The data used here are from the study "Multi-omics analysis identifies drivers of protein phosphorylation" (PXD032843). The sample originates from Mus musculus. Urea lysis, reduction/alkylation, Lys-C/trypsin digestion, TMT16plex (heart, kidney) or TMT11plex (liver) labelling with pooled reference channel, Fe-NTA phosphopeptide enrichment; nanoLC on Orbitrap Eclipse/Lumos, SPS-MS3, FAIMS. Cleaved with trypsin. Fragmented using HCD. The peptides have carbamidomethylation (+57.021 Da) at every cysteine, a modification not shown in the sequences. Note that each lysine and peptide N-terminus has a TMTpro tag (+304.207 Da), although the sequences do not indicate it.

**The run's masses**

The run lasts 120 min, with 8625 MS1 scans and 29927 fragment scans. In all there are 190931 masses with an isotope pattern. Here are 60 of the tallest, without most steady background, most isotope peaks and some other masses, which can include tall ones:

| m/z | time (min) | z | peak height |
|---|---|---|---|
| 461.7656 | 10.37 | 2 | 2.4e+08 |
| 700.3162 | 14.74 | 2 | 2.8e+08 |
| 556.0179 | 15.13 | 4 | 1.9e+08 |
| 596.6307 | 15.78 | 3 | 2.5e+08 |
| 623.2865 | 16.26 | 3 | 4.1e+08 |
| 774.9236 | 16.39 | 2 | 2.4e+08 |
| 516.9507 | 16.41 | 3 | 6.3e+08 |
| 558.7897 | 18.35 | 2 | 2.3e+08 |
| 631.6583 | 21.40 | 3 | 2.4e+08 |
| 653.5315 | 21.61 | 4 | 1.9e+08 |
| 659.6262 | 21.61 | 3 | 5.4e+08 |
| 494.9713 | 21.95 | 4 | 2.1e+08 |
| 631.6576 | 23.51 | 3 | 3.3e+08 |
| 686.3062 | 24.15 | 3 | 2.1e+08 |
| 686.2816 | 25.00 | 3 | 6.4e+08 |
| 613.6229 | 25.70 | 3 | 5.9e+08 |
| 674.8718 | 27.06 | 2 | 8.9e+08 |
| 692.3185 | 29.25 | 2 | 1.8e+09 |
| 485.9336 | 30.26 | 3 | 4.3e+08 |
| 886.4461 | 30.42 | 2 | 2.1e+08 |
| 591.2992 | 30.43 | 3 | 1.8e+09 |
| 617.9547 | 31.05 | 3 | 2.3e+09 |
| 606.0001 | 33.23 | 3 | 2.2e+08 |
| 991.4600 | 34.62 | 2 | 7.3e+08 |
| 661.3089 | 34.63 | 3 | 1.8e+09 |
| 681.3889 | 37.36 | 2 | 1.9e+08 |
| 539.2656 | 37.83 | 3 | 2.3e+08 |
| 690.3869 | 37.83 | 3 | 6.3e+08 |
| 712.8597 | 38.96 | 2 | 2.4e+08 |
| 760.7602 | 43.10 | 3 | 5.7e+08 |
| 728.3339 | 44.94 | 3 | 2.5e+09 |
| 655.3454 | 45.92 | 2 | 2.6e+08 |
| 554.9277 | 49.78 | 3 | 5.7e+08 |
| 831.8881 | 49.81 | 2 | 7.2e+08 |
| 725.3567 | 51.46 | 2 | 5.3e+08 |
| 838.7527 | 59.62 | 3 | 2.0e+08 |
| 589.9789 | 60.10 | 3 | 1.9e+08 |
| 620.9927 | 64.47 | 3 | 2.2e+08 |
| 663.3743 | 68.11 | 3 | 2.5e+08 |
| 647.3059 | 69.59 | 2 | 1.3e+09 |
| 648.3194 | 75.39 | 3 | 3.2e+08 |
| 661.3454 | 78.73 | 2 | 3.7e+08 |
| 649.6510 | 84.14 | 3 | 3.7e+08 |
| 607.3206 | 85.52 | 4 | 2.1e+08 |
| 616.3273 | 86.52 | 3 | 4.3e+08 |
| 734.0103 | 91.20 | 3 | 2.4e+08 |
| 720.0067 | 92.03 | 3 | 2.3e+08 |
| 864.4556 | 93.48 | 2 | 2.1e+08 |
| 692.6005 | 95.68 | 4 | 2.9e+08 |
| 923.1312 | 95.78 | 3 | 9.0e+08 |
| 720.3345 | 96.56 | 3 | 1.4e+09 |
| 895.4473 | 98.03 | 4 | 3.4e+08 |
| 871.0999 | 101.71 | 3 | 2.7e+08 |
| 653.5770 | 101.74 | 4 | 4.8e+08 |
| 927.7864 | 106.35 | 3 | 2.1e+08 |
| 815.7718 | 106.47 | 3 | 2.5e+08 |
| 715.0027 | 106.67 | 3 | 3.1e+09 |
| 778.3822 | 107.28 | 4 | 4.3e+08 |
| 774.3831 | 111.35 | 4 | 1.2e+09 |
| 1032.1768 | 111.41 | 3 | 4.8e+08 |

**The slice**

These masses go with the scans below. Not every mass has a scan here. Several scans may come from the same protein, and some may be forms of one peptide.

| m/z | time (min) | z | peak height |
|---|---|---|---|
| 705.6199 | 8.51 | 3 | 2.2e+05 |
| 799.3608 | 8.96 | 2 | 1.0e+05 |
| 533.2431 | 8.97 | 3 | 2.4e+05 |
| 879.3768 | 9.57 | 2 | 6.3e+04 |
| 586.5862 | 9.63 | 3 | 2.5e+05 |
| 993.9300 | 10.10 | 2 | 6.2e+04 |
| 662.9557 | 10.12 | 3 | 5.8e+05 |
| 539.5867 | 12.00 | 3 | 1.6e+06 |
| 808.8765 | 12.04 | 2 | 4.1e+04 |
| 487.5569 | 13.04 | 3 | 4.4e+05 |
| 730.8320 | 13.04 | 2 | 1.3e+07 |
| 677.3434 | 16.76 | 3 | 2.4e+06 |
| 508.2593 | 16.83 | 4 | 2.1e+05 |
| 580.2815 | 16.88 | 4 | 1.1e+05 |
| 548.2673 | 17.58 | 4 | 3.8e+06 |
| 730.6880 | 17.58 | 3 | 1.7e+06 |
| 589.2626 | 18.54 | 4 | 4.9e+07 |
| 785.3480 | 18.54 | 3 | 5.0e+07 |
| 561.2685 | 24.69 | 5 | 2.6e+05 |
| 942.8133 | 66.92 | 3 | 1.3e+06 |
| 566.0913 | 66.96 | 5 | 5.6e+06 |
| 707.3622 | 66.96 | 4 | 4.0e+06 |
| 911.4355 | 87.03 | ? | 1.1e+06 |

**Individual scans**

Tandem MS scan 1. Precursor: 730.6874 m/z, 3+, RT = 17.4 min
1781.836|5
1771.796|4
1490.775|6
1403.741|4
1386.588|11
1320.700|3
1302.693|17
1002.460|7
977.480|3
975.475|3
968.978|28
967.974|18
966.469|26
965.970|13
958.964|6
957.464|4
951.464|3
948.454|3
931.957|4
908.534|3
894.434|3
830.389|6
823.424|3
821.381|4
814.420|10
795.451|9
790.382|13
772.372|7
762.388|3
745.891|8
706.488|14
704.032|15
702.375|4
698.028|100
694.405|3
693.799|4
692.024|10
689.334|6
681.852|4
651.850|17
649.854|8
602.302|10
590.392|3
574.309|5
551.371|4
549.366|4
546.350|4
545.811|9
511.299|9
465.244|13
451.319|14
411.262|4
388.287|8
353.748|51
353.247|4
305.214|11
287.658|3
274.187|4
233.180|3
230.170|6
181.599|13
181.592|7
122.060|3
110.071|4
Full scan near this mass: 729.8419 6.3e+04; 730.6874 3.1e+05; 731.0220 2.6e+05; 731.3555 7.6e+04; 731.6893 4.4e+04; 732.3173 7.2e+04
Candidate sequences:
1. CHSTPDS(ph)AEDVRK (confidence 99%)
From: Alpha-2-HS-glycoprotein (Ahsg, P29699)
Explained peaks:
- y1, 451.319
- y3, 706.488
- y3^2, 353.748
- y4^2, 411.262
- y6^2, 511.299
- b1, 465.244
- b2, 602.302
- b3, 689.334
- b4, 790.382
- b6, 1002.460
- y2-NH3, 590.392
- y7-H3PO4^2, 545.811
- y9-H3PO4, 1302.693
- y9-H3PO4^2, 651.850
- y10-H3PO4, 1403.741
- y10-H3PO4^2, 702.375
- y11-H3PO4, 1490.775
- y11-H3PO4^2, 745.891
- y12-H3PO4^2, 814.420
- b4-H2O, 772.372
- b10-H3PO4, 1386.588
- b10-H3PO4^2, 693.799
- b12-H3PO4^2, 821.381
- a2, 574.309
- a4, 762.388
- prec-H3PO4^3, 698.028
- imm H, 110.071
- tag ion, 305.214

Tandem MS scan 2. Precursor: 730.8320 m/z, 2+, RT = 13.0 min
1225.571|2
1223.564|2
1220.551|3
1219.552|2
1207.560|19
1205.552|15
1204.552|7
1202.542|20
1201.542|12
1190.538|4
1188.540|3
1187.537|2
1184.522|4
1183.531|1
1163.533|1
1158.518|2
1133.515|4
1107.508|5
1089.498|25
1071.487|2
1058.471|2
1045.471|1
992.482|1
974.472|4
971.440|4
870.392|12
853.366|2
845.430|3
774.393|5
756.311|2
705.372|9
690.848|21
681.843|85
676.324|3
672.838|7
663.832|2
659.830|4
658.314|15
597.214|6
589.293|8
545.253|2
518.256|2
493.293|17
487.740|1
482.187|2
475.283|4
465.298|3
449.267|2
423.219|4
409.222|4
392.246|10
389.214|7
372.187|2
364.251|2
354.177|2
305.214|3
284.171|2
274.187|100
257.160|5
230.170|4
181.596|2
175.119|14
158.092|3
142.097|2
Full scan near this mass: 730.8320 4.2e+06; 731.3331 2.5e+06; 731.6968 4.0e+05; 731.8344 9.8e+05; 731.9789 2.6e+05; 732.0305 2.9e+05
Candidate sequences:
1. STPDS(ph)AEDVR (confidence 99%)
From: Alpha-2-HS-glycoprotein (Ahsg, P29699)
Explained peaks:
- y1, 175.119
- y2, 274.187
- y3, 389.214
- y4, 518.256
- y5, 589.293
- b1, 392.246
- b2, 493.293
- b4, 705.372
- y1-NH3, 158.092
- y2-NH3, 257.160
- y3-NH3, 372.187
- y6-H3PO4, 658.314
- y8-H3PO4, 870.392
- y9-H3PO4, 971.440
- b2-H2O, 475.283
- b5-H3PO4, 774.393
- b6-H3PO4, 845.430
- b7-H3PO4, 974.472
- b8-H3PO4, 1089.498
- a1, 364.251
- a2, 465.298
- prec-H3PO4^2, 681.843
- tag ion, 305.214

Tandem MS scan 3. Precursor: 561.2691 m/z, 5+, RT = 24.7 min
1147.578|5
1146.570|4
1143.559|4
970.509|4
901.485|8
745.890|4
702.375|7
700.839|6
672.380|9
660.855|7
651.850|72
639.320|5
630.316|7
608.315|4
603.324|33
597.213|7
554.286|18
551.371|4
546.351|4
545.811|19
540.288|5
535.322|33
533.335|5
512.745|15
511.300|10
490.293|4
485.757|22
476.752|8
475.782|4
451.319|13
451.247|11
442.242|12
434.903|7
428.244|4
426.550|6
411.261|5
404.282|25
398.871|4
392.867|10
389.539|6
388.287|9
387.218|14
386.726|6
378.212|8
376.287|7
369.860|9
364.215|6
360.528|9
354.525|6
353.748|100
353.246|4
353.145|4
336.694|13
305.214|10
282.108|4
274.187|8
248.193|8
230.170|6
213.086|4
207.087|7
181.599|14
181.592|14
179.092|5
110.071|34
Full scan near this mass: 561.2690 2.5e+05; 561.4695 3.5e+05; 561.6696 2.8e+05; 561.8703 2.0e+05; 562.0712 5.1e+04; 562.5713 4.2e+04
Against scan 1, this peptide measures about 612.27 Da heavier. The peaks in common include scan 1's y1, y3^2, y4^2 and y6^2.
Candidate sequences:
1. VMHTQCH(ox)STPDS(ph)AEDVRK (confidence 99%)
From: Alpha-2-HS-glycoprotein (Ahsg, P29699)
Explained peaks:
- y1, 451.319
- y3^2, 353.748
- y4^2, 411.261
- y5^2, 475.782
- y6^2, 511.300
- y9^2, 700.839
- b1, 404.282
- b2, 535.322
- b3, 672.380
- b3^2, 336.694
- b4^2, 387.218
- b5, 901.485
- b5^2, 451.247
- y7-H3PO4^2, 545.811
- y8-H3PO4^2, 603.324
- y9-H3PO4^2, 651.850
- y10-H3PO4^2, 702.375
- y11-H3PO4^2, 745.890
- b4-H2O^2, 378.212
- b5-H2O^2, 442.242
- a1, 376.287
- internal PD, 213.086
- imm H, 110.071
- tag ion, 305.214

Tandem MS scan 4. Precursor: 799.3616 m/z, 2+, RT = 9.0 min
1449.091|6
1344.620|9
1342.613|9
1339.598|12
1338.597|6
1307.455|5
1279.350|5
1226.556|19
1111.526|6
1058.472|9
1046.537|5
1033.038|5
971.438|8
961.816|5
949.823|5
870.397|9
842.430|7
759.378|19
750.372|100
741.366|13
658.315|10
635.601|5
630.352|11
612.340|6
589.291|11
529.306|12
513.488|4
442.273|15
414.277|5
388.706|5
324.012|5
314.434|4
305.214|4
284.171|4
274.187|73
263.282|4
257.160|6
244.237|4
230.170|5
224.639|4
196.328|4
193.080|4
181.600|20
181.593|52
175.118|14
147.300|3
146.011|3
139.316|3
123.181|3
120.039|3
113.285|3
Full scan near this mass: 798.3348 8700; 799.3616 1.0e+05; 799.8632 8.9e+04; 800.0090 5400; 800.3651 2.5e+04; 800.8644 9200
Against scan 2, the neutral mass is about 137.06 Da heavier. The peaks in common include scan 2's y1, y2 and y5. Moved by the same mass: scan 2's b1 to 529.306 (b2 here), b2 to 630.352 (b3 here), b4 to 842.430 (b5 here).
Candidate sequences:
1. HSTPDS(ph)AEDVR (confidence 99%)
From: Alpha-2-HS-glycoprotein (Ahsg, P29699)
Explained peaks:
- y1, 175.118
- y2, 274.187
- y5, 589.291
- b1, 442.273
- b2, 529.306
- b3, 630.352
- b5, 842.430
- y2-NH3, 257.160
- y6-H3PO4, 658.315
- y8-H3PO4, 870.397
- y9-H3PO4, 971.438
- y10-H3PO4, 1058.472
- b3-H2O, 612.340
- b8-H3PO4, 1111.526
- b9-H3PO4, 1226.556
- a1, 414.277
- prec-H3PO4^2, 750.372
- tag ion, 305.214

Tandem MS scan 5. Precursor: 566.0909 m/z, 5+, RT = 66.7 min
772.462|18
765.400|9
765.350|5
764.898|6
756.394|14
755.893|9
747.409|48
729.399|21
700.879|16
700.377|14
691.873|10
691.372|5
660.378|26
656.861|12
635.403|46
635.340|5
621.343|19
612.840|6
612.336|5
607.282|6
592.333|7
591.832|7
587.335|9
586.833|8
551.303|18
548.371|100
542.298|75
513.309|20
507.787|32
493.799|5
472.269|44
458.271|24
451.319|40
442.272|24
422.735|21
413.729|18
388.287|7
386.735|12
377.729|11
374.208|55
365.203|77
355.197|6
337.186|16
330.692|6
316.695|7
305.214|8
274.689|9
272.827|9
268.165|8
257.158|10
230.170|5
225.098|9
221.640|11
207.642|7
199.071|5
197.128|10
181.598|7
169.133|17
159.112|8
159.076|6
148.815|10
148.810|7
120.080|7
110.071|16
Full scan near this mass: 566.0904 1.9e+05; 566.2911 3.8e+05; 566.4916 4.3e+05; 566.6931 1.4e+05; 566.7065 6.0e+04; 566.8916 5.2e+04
Candidate sequences:
1. HAFSPVASVESAS(ph)GETLHSPK (confidence 95%)
From: Alpha-2-HS-glycoprotein (Ahsg, P29699)
Explained peaks:
- y1, 451.319
- y2, 548.371
- y2^2, 274.689
- y3, 635.403
- y4, 772.462
- y4^2, 386.735
- y6^2, 493.799
- y8^2, 586.833
- b1, 442.272
- b1^2, 221.640
- b2, 513.309
- b2^2, 257.158
- b3, 660.378
- b3^2, 330.692
- b4, 747.409
- b4^2, 374.208
- b5^2, 422.735
- b6^2, 472.269
- b7^2, 507.787
- b8^2, 551.303
- y4-H2O^2, 377.729
- y9-H3PO4^2, 621.343
- y10-H3PO4^2, 656.861
- y11-H3PO4^2, 700.377
- y12-H3PO4^2, 764.898
- b4-H2O, 729.399
- b4-H2O^2, 365.203
- b5-H2O^2, 413.729
- b8-H2O^2, 542.298
- b9-H2O^2, 591.832
- internal AS, 159.076
- internal PV-CO, 169.133
- internal PV, 197.128
- internal HS, 225.098
- internal PVA, 268.165
- internal SPVA, 355.197
- imm H, 110.071
- imm F, 120.080
- tag ion, 305.214
- y8^2+i, 587.335
- b9-H2O^2+i, 592.333
- y11-H3PO4^2+i, 700.879
- y12-H3PO4^2+i, 765.400

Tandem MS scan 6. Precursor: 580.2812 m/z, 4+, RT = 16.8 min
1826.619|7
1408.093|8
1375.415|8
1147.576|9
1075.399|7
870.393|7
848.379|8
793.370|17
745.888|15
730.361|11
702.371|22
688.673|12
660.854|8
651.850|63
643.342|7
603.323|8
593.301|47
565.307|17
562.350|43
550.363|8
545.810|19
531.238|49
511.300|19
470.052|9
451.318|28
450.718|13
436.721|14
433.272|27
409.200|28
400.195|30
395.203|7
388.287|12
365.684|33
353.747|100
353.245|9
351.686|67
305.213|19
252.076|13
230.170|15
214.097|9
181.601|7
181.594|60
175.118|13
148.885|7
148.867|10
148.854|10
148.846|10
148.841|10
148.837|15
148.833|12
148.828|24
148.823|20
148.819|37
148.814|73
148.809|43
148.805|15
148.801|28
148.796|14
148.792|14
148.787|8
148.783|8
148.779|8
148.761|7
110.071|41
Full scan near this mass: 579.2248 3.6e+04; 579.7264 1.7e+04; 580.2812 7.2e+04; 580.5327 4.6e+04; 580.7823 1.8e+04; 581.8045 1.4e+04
Against scan 1, this peptide measures about 128.06 Da heavier. Shared peaks include scan 1's y1, y3^2 and y6^2. Moved by the same mass: that scan's b1 to 593.301 (b2 here), b2 to 730.361 (b3 here).
Candidate sequences:
1. QCHSTPDS(ph)AEDVRK (confidence 85%)
2. QCHST(ph)PDSAEDVRK (confidence 15%)
The peaks do not settle the modification site.
From: Alpha-2-HS-glycoprotein (Ahsg, P29699)
Explained peaks (top candidate):
- y1, 451.318
- y3^2, 353.747
- y6^2, 511.300
- b1, 433.272
- b2, 593.301
- b3, 730.361
- b3^2, 365.684
- b4^2, 409.200
- y7-H3PO4^2, 545.810
- y8-H3PO4^2, 603.323
- y9-H3PO4^2, 651.850
- y11-H3PO4^2, 745.888
- b4-H2O^2, 400.195
- b5-H2O^2, 450.718
- a2, 565.307
- a3, 702.371
- imm H, 110.071
- tag ion, 305.213

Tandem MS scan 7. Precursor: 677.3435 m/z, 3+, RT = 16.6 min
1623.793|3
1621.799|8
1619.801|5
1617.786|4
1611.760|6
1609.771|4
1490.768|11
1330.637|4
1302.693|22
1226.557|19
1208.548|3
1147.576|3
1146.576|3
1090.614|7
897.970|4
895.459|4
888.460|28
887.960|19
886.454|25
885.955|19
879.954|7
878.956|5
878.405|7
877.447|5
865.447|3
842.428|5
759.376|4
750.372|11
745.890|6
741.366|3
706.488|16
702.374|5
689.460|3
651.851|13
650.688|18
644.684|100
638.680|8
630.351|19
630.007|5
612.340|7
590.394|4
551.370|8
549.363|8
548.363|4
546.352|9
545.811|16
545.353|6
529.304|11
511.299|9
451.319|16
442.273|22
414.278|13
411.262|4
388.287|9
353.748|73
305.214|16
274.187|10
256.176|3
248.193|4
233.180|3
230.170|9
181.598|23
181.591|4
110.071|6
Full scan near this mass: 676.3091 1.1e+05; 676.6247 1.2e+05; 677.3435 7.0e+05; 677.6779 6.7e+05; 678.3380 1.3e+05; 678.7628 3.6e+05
Relative to scan 1, this peptide measures about 160.03 Da lighter. Shared peaks include scan 1's y1, y3, y3^2, y4^2 and y6^2. Shifted by that mass: that scan's b2 to 442.273 (b1 here), b3 to 529.304 (b2 here), b4 to 630.351 (b3 here), b6 to 842.428 (b5 here).
Candidate sequences:
1. HSTPDS(ph)AEDVRK (confidence 99%)
From: Alpha-2-HS-glycoprotein (Ahsg, P29699)
Explained peaks:
- y1, 451.319
- y3, 706.488
- y3^2, 353.748
- y4^2, 411.262
- y6^2, 511.299
- b1, 442.273
- b2, 529.304
- b3, 630.351
- b5, 842.428
- y2-NH3, 590.394
- y3-NH3, 689.460
- y7-H3PO4, 1090.614
- y7-H3PO4^2, 545.811
- y9-H3PO4, 1302.693
- y9-H3PO4^2, 651.851
- y10-H3PO4^2, 702.374
- y11-H3PO4, 1490.768
- y11-H3PO4^2, 745.890
- b3-H2O, 612.340
- b9-H3PO4, 1226.557
- b11-H3PO4^2, 741.366
- a1, 414.278
- prec-H3PO4^3, 644.684
- internal VR, 256.176
- imm H, 110.071
- tag ion, 305.214

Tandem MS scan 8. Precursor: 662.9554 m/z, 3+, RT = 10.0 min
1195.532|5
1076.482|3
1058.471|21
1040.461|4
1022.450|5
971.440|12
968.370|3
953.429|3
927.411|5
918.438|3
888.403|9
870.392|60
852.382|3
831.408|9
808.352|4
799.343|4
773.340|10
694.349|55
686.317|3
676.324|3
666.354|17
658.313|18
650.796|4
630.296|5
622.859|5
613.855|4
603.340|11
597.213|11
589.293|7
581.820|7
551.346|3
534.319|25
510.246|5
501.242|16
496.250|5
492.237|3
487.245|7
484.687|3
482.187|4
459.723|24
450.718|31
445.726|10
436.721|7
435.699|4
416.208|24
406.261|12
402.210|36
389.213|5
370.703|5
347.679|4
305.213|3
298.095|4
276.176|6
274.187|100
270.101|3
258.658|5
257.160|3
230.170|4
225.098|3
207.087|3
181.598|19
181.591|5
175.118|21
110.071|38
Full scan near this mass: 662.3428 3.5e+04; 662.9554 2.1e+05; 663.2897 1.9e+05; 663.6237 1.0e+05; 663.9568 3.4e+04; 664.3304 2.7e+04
Against scan 4, this peptide measures about 389.14 Da heavier. The peaks in common include scan 4's y1, y2 and y5. Shifted by that mass: scan 4's b1 to 831.408 (b4 here), b2 to 918.438 (b5 here).
Candidate sequences:
1. TQCHSTPDS(ph)AEDVR (confidence 99%)
From: Alpha-2-HS-glycoprotein (Ahsg, P29699)
Explained peaks:
- y1, 175.118
- y2, 274.187
- y3, 389.213
- y5, 589.293
- y8, 968.370
- y8^2, 484.687
- b1, 406.261
- b2, 534.319
- b3, 694.349
- b4, 831.408
- b4^2, 416.208
- b5, 918.438
- b5^2, 459.723
- b6^2, 510.246
- y2-NH3, 257.160
- y6-H3PO4, 658.313
- y7-H3PO4, 773.340
- y8-H3PO4, 870.392
- y8-H3PO4^2, 435.699
- y9-H3PO4, 971.440
- y10-H3PO4, 1058.471
- y11-H3PO4, 1195.532
- b5-H2O^2, 450.718
- b6-H2O^2, 501.242
- b9-H3PO4^2, 650.796
- b10-H3PO4^2, 686.317
- b12-H3PO4^2, 808.352
- a3, 666.354
- prec-H3PO4^3, 630.296
- internal HS-H2O, 207.087
- internal HS, 225.098
- internal CH-CO, 270.101
- internal CH, 298.095
- imm H, 110.071
- tag ion, 305.213

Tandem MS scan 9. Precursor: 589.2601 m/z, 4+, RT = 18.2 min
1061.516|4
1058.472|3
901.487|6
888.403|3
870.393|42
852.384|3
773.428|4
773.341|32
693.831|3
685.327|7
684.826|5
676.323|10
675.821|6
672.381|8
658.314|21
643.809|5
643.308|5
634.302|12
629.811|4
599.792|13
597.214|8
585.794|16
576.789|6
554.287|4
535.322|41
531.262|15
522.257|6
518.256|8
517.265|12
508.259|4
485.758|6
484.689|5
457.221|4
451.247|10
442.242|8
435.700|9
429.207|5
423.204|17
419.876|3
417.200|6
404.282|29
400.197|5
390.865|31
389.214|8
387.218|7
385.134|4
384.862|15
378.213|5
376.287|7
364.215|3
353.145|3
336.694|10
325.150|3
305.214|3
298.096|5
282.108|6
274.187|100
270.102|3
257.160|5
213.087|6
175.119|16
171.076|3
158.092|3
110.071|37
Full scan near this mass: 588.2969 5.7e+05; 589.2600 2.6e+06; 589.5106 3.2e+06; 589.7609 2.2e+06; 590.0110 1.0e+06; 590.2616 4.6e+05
Relative to scan 8, the neutral mass is about 367.17 Da heavier. Shared peaks include that scan's y1, y2, y3 and y8^2. Moved by the same mass, divided by the ion's charge: that scan's b1 to 773.428 (b4 here), b2 to 901.487 (b5 here), b3 to 1061.516 (b6 here), b4^2 to 599.792 (b7^2 here), b5^2 to 643.308 (b8^2 here).
Candidate sequences:
1. VMHTQCHSTPDS(ph)AEDVR (confidence 98%)
From: Alpha-2-HS-glycoprotein (Ahsg, P29699)
Explained peaks:
- y1, 175.119
- y2, 274.187
- y3, 389.214
- y4, 518.256
- y8^2, 484.689
- b1, 404.282
- b2, 535.322
- b3, 672.381
- b3^2, 336.694
- b4, 773.428
- b4^2, 387.218
- b5, 901.487
- b5^2, 451.247
- b6, 1061.516
- b6^2, 531.262
- b7^2, 599.792
- b7^3, 400.197
- b8^2, 643.308
- b8^3, 429.207
- b9^2, 693.831
- y1-NH3, 158.092
- y2-NH3, 257.160
- y6-H3PO4, 658.314
- y7-H3PO4, 773.341
- y8-H3PO4, 870.393
- y8-H3PO4^2, 435.700
- y10-H3PO4, 1058.472
- b4-H2O^2, 378.213
- b5-H2O^2, 442.242
- b6-H2O^2, 522.257
- b8-H2O^2, 634.302
- b9-H2O^2, 684.826
- a1, 376.287
- internal PD, 213.087
- internal CH-CO, 270.102
- internal CH, 298.096
- imm H, 110.071
- tag ion, 305.214
- b8^2+i, 643.809
- b9-H2O^2+i, 685.327

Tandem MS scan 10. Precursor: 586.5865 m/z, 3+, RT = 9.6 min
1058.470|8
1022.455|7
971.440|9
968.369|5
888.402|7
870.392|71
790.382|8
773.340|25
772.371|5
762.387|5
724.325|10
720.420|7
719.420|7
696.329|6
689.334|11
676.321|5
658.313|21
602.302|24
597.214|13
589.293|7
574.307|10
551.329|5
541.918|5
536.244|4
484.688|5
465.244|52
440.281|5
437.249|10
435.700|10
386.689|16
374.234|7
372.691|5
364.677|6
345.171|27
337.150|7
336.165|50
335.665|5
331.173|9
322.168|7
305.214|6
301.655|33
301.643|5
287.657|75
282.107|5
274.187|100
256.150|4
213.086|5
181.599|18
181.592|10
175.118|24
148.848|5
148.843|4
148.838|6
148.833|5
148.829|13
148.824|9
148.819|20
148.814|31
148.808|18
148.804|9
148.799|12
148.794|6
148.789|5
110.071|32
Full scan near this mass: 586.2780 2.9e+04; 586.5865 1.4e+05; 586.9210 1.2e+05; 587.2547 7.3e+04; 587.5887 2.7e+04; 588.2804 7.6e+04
Relative to scan 4, this peptide measures about 160.03 Da heavier. Recurring here: scan 4's y1, y2 and y5. Moved by the same mass: that scan's b1 to 602.302 (b2 here), b2 to 689.334 (b3 here), b3 to 790.382 (b4 here).
Candidate sequences:
1. CHSTPDS(ph)AEDVR (confidence 99%)
From: Alpha-2-HS-glycoprotein (Ahsg, P29699)
Explained peaks:
- y1, 175.118
- y2, 274.187
- y5, 589.293
- y8, 968.369
- y8^2, 484.688
- b1, 465.244
- b2, 602.302
- b2^2, 301.655
- b3, 689.334
- b3^2, 345.171
- b4, 790.382
- y6-H3PO4, 658.313
- y7-H3PO4, 773.340
- y8-H3PO4, 870.392
- y8-H3PO4^2, 435.700
- y9-H3PO4, 971.440
- y10-H3PO4, 1058.470
- b3-H2O^2, 336.165
- b4-H2O, 772.371
- b4-H2O^2, 386.689
- b7-H3PO4^2, 536.244
- a1, 437.249
- a2, 574.307
- a4, 762.387
- internal PD, 213.086
- imm H, 110.071
- tag ion, 305.214

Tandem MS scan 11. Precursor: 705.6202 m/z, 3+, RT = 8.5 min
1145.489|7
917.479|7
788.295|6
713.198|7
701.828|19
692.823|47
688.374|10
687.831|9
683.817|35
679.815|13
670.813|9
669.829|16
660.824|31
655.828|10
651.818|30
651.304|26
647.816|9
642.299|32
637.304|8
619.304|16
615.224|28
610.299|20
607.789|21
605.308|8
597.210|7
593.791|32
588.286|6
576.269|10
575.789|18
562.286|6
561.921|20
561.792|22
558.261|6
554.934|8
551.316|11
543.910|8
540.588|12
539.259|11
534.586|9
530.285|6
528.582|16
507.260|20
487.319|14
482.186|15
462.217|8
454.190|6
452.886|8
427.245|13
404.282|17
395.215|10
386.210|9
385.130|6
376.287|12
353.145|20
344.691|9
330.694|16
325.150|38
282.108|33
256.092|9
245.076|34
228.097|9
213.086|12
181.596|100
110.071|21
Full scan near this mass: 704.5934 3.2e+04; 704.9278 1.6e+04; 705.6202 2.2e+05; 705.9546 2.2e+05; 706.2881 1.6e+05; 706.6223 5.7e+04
Candidate sequences:
1. VM(ox)HTQCHSTPDS(ph)AED (confidence 80%)
2. VM(ox)HTQCHST(ph)PDSAED (confidence 10%)
The peaks do not settle the modification site.
From: Alpha-2-HS-glycoprotein (Ahsg, P29699)
Explained peaks (top candidate):
- y6, 713.198
- b1, 404.282
- b2, 551.316
- b3, 688.374
- b3^2, 344.691
- b4^2, 395.215
- b5, 917.479
- b6^2, 539.259
- b7^2, 607.789
- b8^2, 651.304
- b9^2, 701.828
- y2-H2O, 245.076
- y6-H3PO4, 615.224
- b2-CH4SO, 487.319
- b4-H2O^2, 386.210
- b8-H2O^2, 642.299
- b9-H2O^2, 692.823
- a1, 376.287
- internal CHS, 385.130
- imm H, 110.071

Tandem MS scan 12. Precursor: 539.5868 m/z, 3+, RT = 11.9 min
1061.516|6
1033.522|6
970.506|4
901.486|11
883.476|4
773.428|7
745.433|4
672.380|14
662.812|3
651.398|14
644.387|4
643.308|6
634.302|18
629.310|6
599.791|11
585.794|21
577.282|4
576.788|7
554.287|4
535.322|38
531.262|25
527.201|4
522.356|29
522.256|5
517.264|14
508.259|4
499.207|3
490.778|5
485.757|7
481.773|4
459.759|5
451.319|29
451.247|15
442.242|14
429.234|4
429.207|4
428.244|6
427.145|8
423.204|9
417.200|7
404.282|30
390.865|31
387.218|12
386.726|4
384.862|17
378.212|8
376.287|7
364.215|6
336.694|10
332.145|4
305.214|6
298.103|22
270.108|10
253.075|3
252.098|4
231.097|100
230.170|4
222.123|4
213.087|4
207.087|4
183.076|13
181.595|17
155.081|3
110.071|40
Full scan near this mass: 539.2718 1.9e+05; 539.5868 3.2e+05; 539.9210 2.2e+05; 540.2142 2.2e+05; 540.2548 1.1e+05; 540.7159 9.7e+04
Relative to scan 9, this peptide measures about 737.27 Da lighter. Recurring here: that scan's b4, b4^2, b5, b5^2, b6, b6^2, b7^2 and b8^2.
Candidate sequences:
1. VMHTQCHSTPD (confidence 99%)
From: Alpha-2-HS-glycoprotein (Ahsg, P29699)
Explained peaks:
- y2, 231.097
- y3, 332.145
- b1, 404.282
- b2, 535.322
- b3, 672.380
- b3^2, 336.694
- b4, 773.428
- b4^2, 387.218
- b5, 901.486
- b5^2, 451.247
- b6, 1061.516
- b6^2, 531.262
- b7^2, 599.791
- b8^2, 643.308
- y2-H2O, 213.087
- b4-H2O^2, 378.212
- b5-H2O, 883.476
- b5-H2O^2, 442.242
- b6-H2O^2, 522.256
- b8-H2O^2, 634.302
- a1, 376.287
- a3, 644.387
- a4, 745.433
- a6, 1033.522
- internal HTQC, 527.201
- imm H, 110.071
- tag ion, 305.214

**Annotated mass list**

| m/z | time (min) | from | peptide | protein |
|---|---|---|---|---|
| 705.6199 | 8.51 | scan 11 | VM(ox)HTQCHSTPDS(ph)AED (site uncertain) | Ahsg |
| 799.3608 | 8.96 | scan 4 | HSTPDS(ph)AEDVR | Ahsg |
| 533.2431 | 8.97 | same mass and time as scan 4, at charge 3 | HSTPDS(ph)AEDVR | Ahsg |
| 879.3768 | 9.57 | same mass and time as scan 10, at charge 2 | CHSTPDS(ph)AEDVR | Ahsg |
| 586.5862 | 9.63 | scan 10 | CHSTPDS(ph)AEDVR | Ahsg |
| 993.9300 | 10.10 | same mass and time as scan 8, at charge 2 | TQCHSTPDS(ph)AEDVR | Ahsg |
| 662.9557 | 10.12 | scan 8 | TQCHSTPDS(ph)AEDVR | Ahsg |
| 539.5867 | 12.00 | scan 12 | VMHTQCHSTPD | Ahsg |
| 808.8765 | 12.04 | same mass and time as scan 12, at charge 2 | VMHTQCHSTPD | Ahsg |
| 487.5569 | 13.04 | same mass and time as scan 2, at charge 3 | STPDS(ph)AEDVR | Ahsg |
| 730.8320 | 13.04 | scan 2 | STPDS(ph)AEDVR | Ahsg |
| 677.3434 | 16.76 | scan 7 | HSTPDS(ph)AEDVRK | Ahsg |
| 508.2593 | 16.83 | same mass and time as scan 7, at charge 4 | HSTPDS(ph)AEDVRK | Ahsg |
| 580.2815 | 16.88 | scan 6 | QCHSTPDS(ph)AEDVRK (site uncertain) | Ahsg |
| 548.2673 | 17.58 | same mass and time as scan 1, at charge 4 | CHSTPDS(ph)AEDVRK | Ahsg |
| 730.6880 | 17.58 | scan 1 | CHSTPDS(ph)AEDVRK | Ahsg |
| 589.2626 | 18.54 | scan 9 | VMHTQCHSTPDS(ph)AEDVR | Ahsg |
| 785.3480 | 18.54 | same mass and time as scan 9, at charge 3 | VMHTQCHSTPDS(ph)AEDVR | Ahsg |
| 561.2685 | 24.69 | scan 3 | VMHTQCH(ox)STPDS(ph)AEDVRK | Ahsg |
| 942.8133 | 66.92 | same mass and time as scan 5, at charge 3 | HAFSPVASVESAS(ph)GETLHSPK | Ahsg |
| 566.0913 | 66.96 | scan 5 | HAFSPVASVESAS(ph)GETLHSPK | Ahsg |
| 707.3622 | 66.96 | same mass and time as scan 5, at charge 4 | HAFSPVASVESAS(ph)GETLHSPK | Ahsg |
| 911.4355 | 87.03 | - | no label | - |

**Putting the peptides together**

- Scans 1, 2, 3, 4, 5, 6, 7, 8, 9, 10, 11 and 12: 12 peptides of Alpha-2-HS-glycoprotein (Ahsg, P29699). These scans cover residues 127-144 and 302-322 of its 345 residues.